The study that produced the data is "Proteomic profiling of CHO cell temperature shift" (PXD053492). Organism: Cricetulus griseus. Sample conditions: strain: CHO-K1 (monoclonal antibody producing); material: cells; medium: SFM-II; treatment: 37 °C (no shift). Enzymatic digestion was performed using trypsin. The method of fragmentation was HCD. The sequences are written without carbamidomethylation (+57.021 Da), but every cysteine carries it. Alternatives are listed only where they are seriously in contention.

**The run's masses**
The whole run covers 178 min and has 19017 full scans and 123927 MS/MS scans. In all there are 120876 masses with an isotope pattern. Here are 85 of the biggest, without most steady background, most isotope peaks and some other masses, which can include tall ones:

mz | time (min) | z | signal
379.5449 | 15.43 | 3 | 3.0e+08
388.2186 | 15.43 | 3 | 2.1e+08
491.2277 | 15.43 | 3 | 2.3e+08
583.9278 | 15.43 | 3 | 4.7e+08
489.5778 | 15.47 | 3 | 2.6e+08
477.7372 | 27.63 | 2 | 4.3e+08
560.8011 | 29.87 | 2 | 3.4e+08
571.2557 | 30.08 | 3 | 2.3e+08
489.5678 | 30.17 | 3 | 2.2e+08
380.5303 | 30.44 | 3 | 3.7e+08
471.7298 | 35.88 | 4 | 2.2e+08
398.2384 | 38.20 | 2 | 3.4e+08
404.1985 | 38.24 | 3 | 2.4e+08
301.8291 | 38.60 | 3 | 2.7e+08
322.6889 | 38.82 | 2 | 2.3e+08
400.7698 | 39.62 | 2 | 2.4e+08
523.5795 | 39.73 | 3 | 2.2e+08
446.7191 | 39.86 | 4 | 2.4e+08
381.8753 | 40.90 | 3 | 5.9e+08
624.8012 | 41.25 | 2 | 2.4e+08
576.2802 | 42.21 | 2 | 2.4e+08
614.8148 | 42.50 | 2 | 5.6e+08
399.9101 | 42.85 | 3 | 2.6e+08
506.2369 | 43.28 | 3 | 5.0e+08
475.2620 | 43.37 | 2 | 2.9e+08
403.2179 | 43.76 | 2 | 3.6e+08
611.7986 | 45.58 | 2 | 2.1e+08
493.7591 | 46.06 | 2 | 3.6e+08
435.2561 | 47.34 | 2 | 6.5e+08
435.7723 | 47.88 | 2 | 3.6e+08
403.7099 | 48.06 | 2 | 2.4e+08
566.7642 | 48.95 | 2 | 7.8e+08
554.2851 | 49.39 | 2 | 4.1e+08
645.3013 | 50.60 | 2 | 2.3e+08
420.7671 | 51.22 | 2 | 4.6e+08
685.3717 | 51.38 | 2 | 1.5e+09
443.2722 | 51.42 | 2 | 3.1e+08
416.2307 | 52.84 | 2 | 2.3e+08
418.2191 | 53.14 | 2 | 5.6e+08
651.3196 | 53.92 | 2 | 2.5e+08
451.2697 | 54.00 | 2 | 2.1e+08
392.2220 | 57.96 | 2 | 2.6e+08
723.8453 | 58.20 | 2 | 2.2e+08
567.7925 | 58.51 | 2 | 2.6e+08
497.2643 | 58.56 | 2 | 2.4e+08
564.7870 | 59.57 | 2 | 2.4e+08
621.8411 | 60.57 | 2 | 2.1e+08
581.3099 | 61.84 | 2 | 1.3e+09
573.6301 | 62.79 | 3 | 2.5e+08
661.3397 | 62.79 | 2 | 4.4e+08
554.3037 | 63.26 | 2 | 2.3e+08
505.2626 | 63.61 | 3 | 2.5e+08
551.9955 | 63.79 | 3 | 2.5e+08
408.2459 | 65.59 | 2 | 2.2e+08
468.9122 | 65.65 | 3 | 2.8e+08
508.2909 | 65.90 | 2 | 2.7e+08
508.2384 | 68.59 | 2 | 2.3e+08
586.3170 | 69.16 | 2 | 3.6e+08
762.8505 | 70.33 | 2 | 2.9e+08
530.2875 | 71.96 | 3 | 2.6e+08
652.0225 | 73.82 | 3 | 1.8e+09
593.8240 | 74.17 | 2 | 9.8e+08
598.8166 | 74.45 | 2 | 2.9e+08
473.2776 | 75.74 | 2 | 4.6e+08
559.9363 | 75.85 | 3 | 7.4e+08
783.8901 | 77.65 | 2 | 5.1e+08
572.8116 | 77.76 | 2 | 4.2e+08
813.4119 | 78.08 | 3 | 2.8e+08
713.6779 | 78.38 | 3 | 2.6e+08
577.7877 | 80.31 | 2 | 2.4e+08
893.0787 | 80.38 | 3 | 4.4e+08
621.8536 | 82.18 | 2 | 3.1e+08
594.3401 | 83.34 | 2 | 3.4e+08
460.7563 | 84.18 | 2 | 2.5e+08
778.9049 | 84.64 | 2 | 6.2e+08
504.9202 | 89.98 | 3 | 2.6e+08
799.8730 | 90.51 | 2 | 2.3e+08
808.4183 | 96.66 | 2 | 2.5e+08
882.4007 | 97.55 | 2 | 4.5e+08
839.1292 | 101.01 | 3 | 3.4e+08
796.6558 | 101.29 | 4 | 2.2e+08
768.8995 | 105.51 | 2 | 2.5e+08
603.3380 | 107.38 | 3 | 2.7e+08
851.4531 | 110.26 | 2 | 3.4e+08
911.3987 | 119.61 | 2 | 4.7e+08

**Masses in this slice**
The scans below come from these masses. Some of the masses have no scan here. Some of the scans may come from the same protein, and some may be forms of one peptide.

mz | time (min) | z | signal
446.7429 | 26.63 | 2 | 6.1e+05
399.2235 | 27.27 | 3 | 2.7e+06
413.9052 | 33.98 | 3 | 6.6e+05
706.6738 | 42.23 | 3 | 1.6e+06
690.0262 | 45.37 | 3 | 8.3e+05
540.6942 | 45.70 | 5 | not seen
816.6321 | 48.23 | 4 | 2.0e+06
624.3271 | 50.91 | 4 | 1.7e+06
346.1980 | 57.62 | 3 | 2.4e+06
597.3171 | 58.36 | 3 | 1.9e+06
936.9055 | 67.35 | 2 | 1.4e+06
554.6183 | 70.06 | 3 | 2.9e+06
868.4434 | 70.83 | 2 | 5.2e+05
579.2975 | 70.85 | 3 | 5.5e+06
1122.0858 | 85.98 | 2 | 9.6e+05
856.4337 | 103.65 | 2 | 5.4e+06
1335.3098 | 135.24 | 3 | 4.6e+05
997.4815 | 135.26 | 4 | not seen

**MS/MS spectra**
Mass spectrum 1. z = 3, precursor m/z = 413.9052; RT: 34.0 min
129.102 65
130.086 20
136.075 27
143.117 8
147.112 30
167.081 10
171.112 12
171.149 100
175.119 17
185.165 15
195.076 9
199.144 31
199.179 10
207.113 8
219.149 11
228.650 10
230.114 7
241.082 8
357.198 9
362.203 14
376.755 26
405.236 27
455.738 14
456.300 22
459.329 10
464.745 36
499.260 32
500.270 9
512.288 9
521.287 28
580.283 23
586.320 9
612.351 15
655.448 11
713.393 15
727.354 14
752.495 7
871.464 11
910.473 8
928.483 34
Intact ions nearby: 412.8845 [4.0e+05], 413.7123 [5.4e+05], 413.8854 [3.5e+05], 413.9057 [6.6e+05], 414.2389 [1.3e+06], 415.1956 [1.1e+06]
What it could be:
1. VVLGGTTIHNTK, probability 0.99
Protein: Vacuolar protein sorting-associated protein 45 (Vps45, G3H2U9)
Peak identities:
y1-H2O	129.102
y1-NH3	130.086
int LG-CO	143.117
y1	147.112
int LG	171.112
a2	171.149
b2	199.144
y6(2+)	357.198
y3	362.203
y9-H2O(2+)	455.738
y9(2+)	464.745
y4	499.260
y10-H2O(2+)	512.288
y10(2+)	521.287
y5	612.351
y6	713.393
y8	871.464
y9-H2O	910.473
y9	928.483

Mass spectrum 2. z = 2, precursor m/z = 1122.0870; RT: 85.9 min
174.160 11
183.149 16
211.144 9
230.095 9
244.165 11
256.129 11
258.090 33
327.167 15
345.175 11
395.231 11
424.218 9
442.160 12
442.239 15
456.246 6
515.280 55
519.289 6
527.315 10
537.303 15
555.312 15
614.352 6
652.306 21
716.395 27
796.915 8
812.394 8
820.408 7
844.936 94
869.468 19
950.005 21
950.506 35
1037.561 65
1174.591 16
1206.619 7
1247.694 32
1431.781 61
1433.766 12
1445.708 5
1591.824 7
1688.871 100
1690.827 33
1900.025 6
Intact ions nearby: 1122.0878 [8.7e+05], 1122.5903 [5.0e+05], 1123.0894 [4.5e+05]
What it could be:
1. VSSAPIPCPSPIPAPSAVPSSPK, probability 0.90
Protein: BAG family molecular chaperone regulator 3 (Bag3, G3ICC2)
Peak identities:
int PI-CO	183.149
int PI	211.144
int PC-CO	230.095
y2	244.165
b3-H2O	256.129
int PC	258.090
b4-H2O	327.167
b4	345.175
int PSPI	395.231
b5-H2O	424.218
y5	515.280
y11(2+)	519.289
a6	527.315
b6-H2O	537.303
b6	555.312
y6	614.352
y15(2+)	716.395
b8	812.394
y17(2+)	844.936
y9	869.468
y19(2+)	950.005
y19(2+)+i	950.506
y11	1037.561
b12	1206.619
y13	1247.694
y15	1431.781
y16	1591.824
y17	1688.871

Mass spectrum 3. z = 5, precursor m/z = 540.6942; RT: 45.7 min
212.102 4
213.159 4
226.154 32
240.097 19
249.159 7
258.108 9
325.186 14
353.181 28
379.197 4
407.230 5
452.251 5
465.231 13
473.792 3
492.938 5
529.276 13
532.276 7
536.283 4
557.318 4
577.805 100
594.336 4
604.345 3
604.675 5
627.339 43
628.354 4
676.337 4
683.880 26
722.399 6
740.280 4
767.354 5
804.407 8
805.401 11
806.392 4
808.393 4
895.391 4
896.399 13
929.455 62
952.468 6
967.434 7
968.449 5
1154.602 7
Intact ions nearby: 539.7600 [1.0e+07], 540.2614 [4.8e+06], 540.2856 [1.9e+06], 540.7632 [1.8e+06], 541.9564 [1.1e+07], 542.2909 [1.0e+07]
What it could be:
1. AAPSPPPAEAAAPKPEAEAPAKHPGVLK, probability 0.60
2. another sequence or form, probability 0.40
Protein: BAG family molecular chaperone regulator 3 (Bag3, G3ICC2), if the peptide is right
Peak identities:
y9(2+)	473.792
y18(3+)	604.345
y18(3+)+i	604.675
y14(2+)	722.399
b21-H2O(2+)	952.468

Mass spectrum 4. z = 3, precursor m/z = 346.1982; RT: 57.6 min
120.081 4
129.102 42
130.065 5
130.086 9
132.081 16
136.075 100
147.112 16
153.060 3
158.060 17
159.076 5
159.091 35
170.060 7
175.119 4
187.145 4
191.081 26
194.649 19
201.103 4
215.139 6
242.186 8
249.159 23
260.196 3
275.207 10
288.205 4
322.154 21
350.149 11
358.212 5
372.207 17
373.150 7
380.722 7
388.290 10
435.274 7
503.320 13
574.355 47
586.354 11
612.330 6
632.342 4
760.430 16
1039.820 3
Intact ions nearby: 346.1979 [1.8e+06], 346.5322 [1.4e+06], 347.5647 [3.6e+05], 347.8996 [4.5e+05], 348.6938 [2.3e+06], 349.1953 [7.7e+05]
What it could be:
1. LYWADLKK, probability 0.99
Protein: Transferrin receptor protein 1 (TFRC, Q07891)
Peak identities:
y1-H2O	129.102
y1-NH3	130.086
imm. Y	136.075
y1	147.112
imm. W	159.091
y3(2+)	194.649
int LK	242.186
a2	249.159
y2	275.207
int YW-CO	322.154
int YW	350.149
y6-NH3(2+)	372.207
int WAD	373.150
y6(2+)	380.722
y3	388.290
y4	503.320
y5	574.355
y6	760.430

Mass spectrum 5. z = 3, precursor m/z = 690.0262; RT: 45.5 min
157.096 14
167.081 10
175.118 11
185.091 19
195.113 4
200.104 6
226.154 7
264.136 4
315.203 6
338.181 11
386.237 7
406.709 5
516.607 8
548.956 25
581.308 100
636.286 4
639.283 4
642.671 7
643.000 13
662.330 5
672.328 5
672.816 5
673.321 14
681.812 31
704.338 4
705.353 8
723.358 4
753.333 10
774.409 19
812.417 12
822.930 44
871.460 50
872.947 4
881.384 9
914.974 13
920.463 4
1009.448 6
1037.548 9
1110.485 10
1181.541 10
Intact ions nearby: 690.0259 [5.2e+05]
What it could be:
1. AAPSPPPAEAAAPKPEAEAPAK, probability 0.90
Protein: BAG family molecular chaperone regulator 3 (Bag3, G3ICC2)
Peak identities:
int PS-CO	157.096
int PS-H2O	167.081
int PS	185.091
int PP	195.113
int PK	226.154
y3	315.203
y4	386.237
y8(2+)	406.709
y12-H2O(2+)	581.308
y20(3+)	642.671
y20(3+)+i	643.000
y16(2+)	774.409
y8	812.417
y17(2+)	822.930
y18(2+)	871.460
y19(2+)	914.974
y10	1037.548

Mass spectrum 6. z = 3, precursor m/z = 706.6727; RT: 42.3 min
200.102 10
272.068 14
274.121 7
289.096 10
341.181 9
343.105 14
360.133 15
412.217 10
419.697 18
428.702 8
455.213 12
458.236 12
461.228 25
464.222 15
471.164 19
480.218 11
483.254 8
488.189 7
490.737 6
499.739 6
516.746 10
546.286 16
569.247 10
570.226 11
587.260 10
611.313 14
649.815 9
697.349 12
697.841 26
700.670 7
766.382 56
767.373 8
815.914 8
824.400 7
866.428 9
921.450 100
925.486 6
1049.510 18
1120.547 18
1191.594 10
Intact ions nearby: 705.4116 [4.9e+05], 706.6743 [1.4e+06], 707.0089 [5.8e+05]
What it could be:
1. QCAQVPTAAAAQPSAAHGPER, probability 0.99
Protein: BAG family molecular chaperone regulator 3 (Bag3, G3ICC2)
Peak identities:
int AQ	200.102
b2-NH3	272.068
b2	289.096
int PTAA	341.181
b3-NH3	343.105
b3	360.133
int PTAAA	412.217
y4	458.236
y9(2+)	461.228
int PSAAH	464.222
b4-NH3	471.164
int PTAAAA	483.254
b4	488.189
y10-NH3(2+)	516.746
b5-H2O	569.247
b5	587.260
prec-H2O(3+)	700.670
y16(2+)	766.382
y17(2+)	815.914
y8	824.400
y9	921.450
y10	1049.510
y11	1120.547
y12	1191.594

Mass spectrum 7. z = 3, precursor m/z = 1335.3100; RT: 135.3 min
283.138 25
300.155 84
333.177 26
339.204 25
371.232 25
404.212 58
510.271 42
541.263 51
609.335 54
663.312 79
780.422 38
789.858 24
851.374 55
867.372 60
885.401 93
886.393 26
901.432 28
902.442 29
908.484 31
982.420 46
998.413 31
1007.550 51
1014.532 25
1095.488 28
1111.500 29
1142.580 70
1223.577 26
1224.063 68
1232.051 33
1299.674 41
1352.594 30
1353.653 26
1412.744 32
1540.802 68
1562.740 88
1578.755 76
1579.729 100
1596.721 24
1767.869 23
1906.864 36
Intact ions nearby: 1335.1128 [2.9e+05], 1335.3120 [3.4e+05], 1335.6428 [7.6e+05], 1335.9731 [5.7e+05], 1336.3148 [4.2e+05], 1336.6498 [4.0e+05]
What it could be:
1. AIDVPGQVQVYELQP[+15.9949]SNLESEQPLQEIMGMGAMAADK picked at isotope +1, probability 0.60
2. AIDVPGQVQVYELQPSNLESEQPLQEIM[+15.9949]GMGAMAADK picked at isotope +1, probability 0.15
3. AIDVPGQVQVYELQPSNLESEQPLQEIMGM[+15.9949]GAMAADK picked at isotope +1, probability 0.10
4. another sequence or form, probability 0.15
Protein: BAG family molecular chaperone regulator 3 (Bag3, G3ICC2)
Peak identities for the leading candidate:
int PGQ	283.138
b3	300.155
y3	333.177
int QPL	339.204
y4	404.212
int PGQVQV	609.335
y7	663.312
b8	780.422
y9	851.374
b9	908.484
y10	982.420
b10	1007.550
y11	1095.488
y23(2+)	1232.051
b12	1299.674
y13	1352.594
b13	1412.744
b14	1540.802
y15	1562.740
y18	1906.864

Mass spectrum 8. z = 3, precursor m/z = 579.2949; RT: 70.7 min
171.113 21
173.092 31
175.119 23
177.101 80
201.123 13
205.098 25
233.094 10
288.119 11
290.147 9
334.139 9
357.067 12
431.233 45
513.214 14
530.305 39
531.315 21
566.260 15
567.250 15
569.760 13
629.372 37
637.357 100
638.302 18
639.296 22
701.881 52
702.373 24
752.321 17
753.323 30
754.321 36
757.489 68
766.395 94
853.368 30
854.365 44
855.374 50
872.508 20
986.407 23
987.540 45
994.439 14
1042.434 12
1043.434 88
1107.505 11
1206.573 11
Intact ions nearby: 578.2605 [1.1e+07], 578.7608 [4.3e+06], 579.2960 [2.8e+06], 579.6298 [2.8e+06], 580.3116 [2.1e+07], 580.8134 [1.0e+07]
What it could be:
1. GFEEPDRYIVVGAQR, probability 0.99
Protein: Transferrin receptor protein 1 (TFRC, Q07891)
Peak identities:
y1	175.119
a2	177.101
b2	205.098
b3	334.139
y4	431.233
y5	530.305
y9(2+)	531.315
y6	629.372
y11(2+)	637.357
y12(2+)	701.881
y13(2+)	766.395
b8	994.439
b9	1107.505
b10	1206.573

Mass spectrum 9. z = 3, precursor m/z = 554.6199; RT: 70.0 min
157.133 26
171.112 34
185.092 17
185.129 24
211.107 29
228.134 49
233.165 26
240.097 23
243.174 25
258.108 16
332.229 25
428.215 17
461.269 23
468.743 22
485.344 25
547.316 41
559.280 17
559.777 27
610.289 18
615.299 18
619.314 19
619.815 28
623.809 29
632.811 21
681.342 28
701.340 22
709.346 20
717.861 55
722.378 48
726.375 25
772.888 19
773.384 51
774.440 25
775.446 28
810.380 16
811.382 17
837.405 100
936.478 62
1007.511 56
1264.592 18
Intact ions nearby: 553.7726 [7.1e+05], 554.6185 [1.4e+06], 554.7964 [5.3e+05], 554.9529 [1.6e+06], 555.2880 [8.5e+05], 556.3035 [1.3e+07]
What it could be:
1. VQGLEQAVDNFEGKK, probability 0.99
Protein: BAG family molecular chaperone regulator 3 (Bag3, G3ICC2)
Peak identities:
int GL	171.112
b2-NH3	211.107
b2	228.134
int EQ-H2O	240.097
int EQ	258.108
y3	332.229
int QGLE	428.215
y4	461.269
y8(2+)	468.743
y10-H2O(2+)	559.280
y10-NH3(2+)	559.777
y11-H2O(2+)	623.809
y11(2+)	632.811
b7-NH3	709.346
y13(2+)	717.861
y6	722.378
b7	726.375
y14-H2O(2+)	772.888
y14-NH3(2+)	773.384
y7	837.405
y8	936.478
y9	1007.511
y11	1264.592

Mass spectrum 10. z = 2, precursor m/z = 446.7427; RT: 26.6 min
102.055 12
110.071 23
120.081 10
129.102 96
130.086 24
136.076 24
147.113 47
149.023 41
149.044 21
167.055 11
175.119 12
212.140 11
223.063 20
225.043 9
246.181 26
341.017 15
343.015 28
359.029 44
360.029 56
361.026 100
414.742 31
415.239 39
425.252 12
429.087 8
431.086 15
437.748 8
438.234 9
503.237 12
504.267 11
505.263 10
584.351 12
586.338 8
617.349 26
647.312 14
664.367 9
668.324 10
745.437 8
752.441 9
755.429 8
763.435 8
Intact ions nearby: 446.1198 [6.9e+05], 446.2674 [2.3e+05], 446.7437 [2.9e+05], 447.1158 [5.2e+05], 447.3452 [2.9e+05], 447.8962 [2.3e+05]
What it could be:
1. M[+15.9949]KIEEVK, probability 0.99
Protein: RuvB-like helicase (Ruvbl1, G3HIC5)
Peak identities:
imm. E	102.055
y1-H2O	129.102
y1-NH3	130.086
y1	147.113
b2-CH4SO	212.140
y2	246.181
prec-CH4SO(2+)	414.742
prec-NH3(2+)	438.234
y4	504.267
y5	617.349
b5	647.312
y6	745.437

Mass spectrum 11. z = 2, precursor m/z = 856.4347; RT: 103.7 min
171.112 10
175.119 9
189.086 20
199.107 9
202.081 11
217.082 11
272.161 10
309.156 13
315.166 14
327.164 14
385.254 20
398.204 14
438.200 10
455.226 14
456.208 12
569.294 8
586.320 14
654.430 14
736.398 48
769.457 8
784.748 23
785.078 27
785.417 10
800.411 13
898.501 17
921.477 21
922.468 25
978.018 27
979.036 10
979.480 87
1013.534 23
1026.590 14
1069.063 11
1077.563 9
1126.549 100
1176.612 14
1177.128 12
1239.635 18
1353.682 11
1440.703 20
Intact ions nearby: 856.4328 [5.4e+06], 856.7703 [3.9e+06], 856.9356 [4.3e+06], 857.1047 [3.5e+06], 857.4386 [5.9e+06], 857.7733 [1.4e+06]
What it could be:
1. SAISNLFGGEPLSYTR, probability 0.99
Protein: Transferrin receptor protein 1 (TFRC, Q07891)
Peak identities:
y1	175.119
int SN	202.081
b3	272.161
int ISN	315.166
b5-H2O	455.226
b5-NH3	456.208
b6-NH3	569.294
b6	586.320
y6	736.398
y8	922.468
y9	979.480
y10	1126.549
y11	1239.635
y12	1353.682
y13	1440.703
Probably mixed in: SEPTQALELTEDDIKEDGIVPLR, charge 3, m/z 856.77; its peaks: b2 217.082, y3 385.254, y6 654.430, y7 769.457, y8 898.501, y9 1026.590

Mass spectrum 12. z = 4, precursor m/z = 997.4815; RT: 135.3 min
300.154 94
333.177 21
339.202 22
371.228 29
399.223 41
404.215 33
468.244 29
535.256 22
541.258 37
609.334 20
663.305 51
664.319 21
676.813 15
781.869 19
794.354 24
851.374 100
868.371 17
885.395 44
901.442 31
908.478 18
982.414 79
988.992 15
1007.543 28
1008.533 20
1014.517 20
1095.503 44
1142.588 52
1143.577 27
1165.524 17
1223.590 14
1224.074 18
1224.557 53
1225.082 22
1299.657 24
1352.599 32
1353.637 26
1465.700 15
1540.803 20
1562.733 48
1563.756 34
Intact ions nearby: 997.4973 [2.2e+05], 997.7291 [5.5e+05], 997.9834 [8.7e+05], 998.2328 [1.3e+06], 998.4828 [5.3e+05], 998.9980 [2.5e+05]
What it could be:
1. AIDVPGQVQVYELQPSNLESEQPLQEIMGMGAMAADK, probability 0.99
Protein: BAG family molecular chaperone regulator 3 (Bag3, G3ICC2)
Peak identities:
b3	300.154
y3	333.177
int LQP	339.202
a4	371.228
b4	399.223
y4	404.215
int ELQP	468.244
y5	535.256
int PSNLE	541.258
int PGQVQV	609.334
y7	663.305
b7-NH3	664.319
y13(2+)	676.813
y15(2+)	781.869
y8	794.354
y9	851.374
b9	908.478
y10	982.414
b10	1007.543
y11	1095.503
y23(2+)	1224.074
y12	1224.557
b12	1299.657
y13	1352.599
y14	1465.700
b14	1540.803
y15	1562.733

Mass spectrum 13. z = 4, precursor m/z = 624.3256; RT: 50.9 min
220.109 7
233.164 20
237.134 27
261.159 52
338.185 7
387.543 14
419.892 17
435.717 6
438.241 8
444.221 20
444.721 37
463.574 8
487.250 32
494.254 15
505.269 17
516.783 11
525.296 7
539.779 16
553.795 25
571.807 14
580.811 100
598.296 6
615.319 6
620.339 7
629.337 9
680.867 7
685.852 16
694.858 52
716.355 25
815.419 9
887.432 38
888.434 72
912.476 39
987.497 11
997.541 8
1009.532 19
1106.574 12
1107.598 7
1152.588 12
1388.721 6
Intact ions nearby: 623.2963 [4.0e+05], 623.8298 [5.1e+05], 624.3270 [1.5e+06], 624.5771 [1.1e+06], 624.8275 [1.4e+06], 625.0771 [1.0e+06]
What it could be:
1. VHTVVDRPQQPMPPPVTQPENK, probability 0.99
Protein: BAG family molecular chaperone regulator 3 (Bag3, G3ICC2)
Peak identities:
b2	237.134
y2	261.159
b3	338.185
b10(3+)	387.543
b11(3+)	419.892
b12(3+)	463.574
y4	487.250
y9(2+)	505.269
b9(2+)	516.783
y10(2+)	553.795
b10-H2O(2+)	571.807
b10(2+)	580.811
b11-H2O(2+)	620.339
b11(2+)	629.337
b12-H2O(2+)	685.852
b12(2+)	694.858
y6	716.355
y7	815.419
y8	912.476
y9	1009.532
y10	1106.574
b12	1388.721

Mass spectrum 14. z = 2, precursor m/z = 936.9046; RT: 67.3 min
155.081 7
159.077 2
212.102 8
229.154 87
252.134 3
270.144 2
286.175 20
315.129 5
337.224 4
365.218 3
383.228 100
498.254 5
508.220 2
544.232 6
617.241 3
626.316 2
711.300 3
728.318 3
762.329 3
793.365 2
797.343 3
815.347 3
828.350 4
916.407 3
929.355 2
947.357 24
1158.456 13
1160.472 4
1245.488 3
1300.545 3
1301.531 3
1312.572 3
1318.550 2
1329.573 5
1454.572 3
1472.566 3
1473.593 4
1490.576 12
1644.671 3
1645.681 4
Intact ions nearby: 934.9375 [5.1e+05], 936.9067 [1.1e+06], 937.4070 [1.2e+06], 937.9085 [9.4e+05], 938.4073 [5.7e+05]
What it could be:
1. SASSPNPSSTEDSAGDPGPL, probability 0.99
Protein: BAG family molecular chaperone regulator 3 (Bag3, G3ICC2)
Peak identities:
int PG	155.081
b2	159.077
int PN	212.102
y2	229.154
int PGP	252.134
y3	286.175
b4-H2O	315.129
y4-H2O	365.218
y4	383.228
y5	498.254
b6	544.232
int PSSTED	617.241
y7	626.316
b8-NH3	711.300
b8	728.318
b9-H2O	797.343
b9	815.347
b10	916.407
b12	1160.472
b14-H2O	1300.545
b14-NH3	1301.531
b14	1318.550
y14	1329.573
b16-H2O	1472.566
b16	1490.576
b18	1644.671
b18+i	1645.681

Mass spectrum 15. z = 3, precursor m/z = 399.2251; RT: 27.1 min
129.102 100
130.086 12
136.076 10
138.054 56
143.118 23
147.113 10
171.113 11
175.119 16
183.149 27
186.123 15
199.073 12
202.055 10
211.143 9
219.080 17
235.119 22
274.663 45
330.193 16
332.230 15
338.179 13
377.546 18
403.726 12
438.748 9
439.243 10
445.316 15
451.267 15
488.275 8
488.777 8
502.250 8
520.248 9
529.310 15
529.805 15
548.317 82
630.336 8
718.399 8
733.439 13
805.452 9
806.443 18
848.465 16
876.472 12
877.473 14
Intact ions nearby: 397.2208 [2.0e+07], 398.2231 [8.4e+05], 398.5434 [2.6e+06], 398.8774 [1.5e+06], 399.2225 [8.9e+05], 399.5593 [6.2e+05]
What it could be:
1. HPIDGKPLYR, probability 0.99
Protein: Transferrin receptor protein 1 (TFRC, Q07891)
Peak identities:
imm. Y	136.076
y1	175.119
b2	235.119
y4(2+)	274.663
b3-H2O	330.193
y2	338.179
y3	451.267
b5-H2O	502.250
b5	520.248
y9(2+)	529.805
y4	548.317
b6-H2O	630.336
y6	733.439
y7	848.465

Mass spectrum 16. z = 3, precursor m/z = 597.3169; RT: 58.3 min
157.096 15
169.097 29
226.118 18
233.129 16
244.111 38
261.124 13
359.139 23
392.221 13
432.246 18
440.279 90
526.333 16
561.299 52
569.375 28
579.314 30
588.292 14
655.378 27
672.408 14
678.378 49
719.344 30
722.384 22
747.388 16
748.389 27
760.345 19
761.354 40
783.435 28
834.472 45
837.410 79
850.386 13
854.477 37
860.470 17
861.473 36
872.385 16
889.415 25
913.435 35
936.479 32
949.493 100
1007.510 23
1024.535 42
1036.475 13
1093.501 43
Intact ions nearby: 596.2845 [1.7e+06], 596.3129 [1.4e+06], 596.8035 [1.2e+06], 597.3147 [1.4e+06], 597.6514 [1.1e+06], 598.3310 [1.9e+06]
Against scan 9, this peptide measures about 128.09 Da heavier. Recurring here: scan 9's y6, y7, y8 and y9. Moved by the same mass: scan 9's b7 to 854.477 (b8 here).
What it could be:
1. KVQGLEQAVDNFEGKK, probability 0.90
Protein: BAG family molecular chaperone regulator 3 (Bag3, G3ICC2)
Peak identities:
b7(2+)	392.221
b5	526.333
b6	655.378
y6	722.384
b7	783.435
y7	837.410
b8	854.477
y8	936.479
y9	1007.510

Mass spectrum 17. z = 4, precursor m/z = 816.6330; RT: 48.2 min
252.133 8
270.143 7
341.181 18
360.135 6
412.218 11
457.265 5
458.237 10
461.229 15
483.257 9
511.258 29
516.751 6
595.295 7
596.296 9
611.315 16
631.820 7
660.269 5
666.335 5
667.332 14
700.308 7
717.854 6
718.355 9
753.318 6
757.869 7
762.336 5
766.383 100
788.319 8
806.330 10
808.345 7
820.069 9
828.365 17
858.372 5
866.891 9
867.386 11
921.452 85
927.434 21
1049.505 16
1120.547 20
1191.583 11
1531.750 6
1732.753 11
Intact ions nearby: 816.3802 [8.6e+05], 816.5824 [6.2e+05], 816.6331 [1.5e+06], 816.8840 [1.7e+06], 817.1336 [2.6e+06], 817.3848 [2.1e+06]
Compared with scan 6, this peptide measures about 1145.51 Da heavier. Recurring here: scan 6's y4, y9, y9(2+), y10, y11, y12 and y16(2+). Shifted by that mass: that scan's b5 to 1732.753 (b16 here).
What it could be:
1. GGMTETTQPDKQCAQVPTAAAAQPSAAHGPER, probability 0.90
Protein: BAG family molecular chaperone regulator 3 (Bag3, G3ICC2)
Peak identities:
int PTA-H2O	252.133
int PTA	270.143
int PDK	341.181
int QCA	360.135
int PTAAA	412.218
y4	458.237
y9(2+)	461.229
int PTAAAA	483.257
y16(3+)	511.258
y10-NH3(2+)	516.751
y5	595.295
y12(2+)	596.296
y13(2+)	631.820
b7-H2O	660.269
y6	666.335
y14(2+)	667.332
int PDKQCA	700.308
y15(2+)	717.854
y15(2+)+i	718.355
b14(2+)	753.318
y16-NH3(2+)	757.869
y16(2+)	766.383
b8-H2O	788.319
b8	806.330
b15-H2O(2+)	808.345
y24(3+)	820.069
b16-NH3(2+)	858.372
b16(2+)	866.891
b16(2+)+i	867.386
y9	921.452
y10	1049.505
y11	1120.547
y12	1191.583
y16	1531.750
b16	1732.753

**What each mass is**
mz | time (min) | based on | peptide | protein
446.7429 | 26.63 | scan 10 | M[+15.9949]KIEEVK | Ruvbl1
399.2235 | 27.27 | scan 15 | HPIDGKPLYR | TFRC
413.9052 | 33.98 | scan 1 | VVLGGTTIHNTK | Vps45
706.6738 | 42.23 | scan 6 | QCAQVPTAAAAQPSAAHGPER | Bag3
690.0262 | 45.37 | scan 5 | AAPSPPPAEAAAPKPEAEAPAK | Bag3
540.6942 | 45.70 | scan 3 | AAPSPPPAEAAAPKPEAEAPAKHPGVLK (uncertain) | Bag3, if the peptide is right
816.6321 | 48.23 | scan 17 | GGMTETTQPDKQCAQVPTAAAAQPSAAHGPER | Bag3
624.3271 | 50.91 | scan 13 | VHTVVDRPQQPMPPPVTQPENK | Bag3
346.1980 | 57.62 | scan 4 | LYWADLKK | TFRC
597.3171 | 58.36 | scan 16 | KVQGLEQAVDNFEGKK | Bag3
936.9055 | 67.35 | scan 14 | SASSPNPSSTEDSAGDPGPL | Bag3
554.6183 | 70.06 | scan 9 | VQGLEQAVDNFEGKK | Bag3
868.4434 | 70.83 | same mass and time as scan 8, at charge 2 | GFEEPDRYIVVGAQR | TFRC
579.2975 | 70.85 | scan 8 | GFEEPDRYIVVGAQR | TFRC
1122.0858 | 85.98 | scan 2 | VSSAPIPCPSPIPAPSAVPSSPK | Bag3
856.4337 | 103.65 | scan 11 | SAISNLFGGEPLSYTR | TFRC
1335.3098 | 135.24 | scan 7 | AIDVPGQVQVYELQP[+15.9949]SNLESEQPLQEIMGMGAMAADK picked at isotope +1 (site uncertain) | Bag3
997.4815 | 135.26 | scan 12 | AIDVPGQVQVYELQPSNLESEQPLQEIMGMGAMAADK | Bag3

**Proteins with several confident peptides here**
- Scans 2, 5, 6, 7, 9, 12, 13, 14, 16 and 17: 9 peptides of BAG family molecular chaperone regulator 3 (Bag3, G3ICC2). These scans cover residues 142-173, 297-318, 364-386, 394-415, 428-443, 495-531 and 552-571 of its 571 residues. Scan 3 may belong here too.
- Scans 4, 8, 11 and 15: 4 peptides of Transferrin receptor protein 1 (TFRC, Q07891). These scans cover residues 7-22, 122-129, 392-406 and 512-521 of its 757 residues.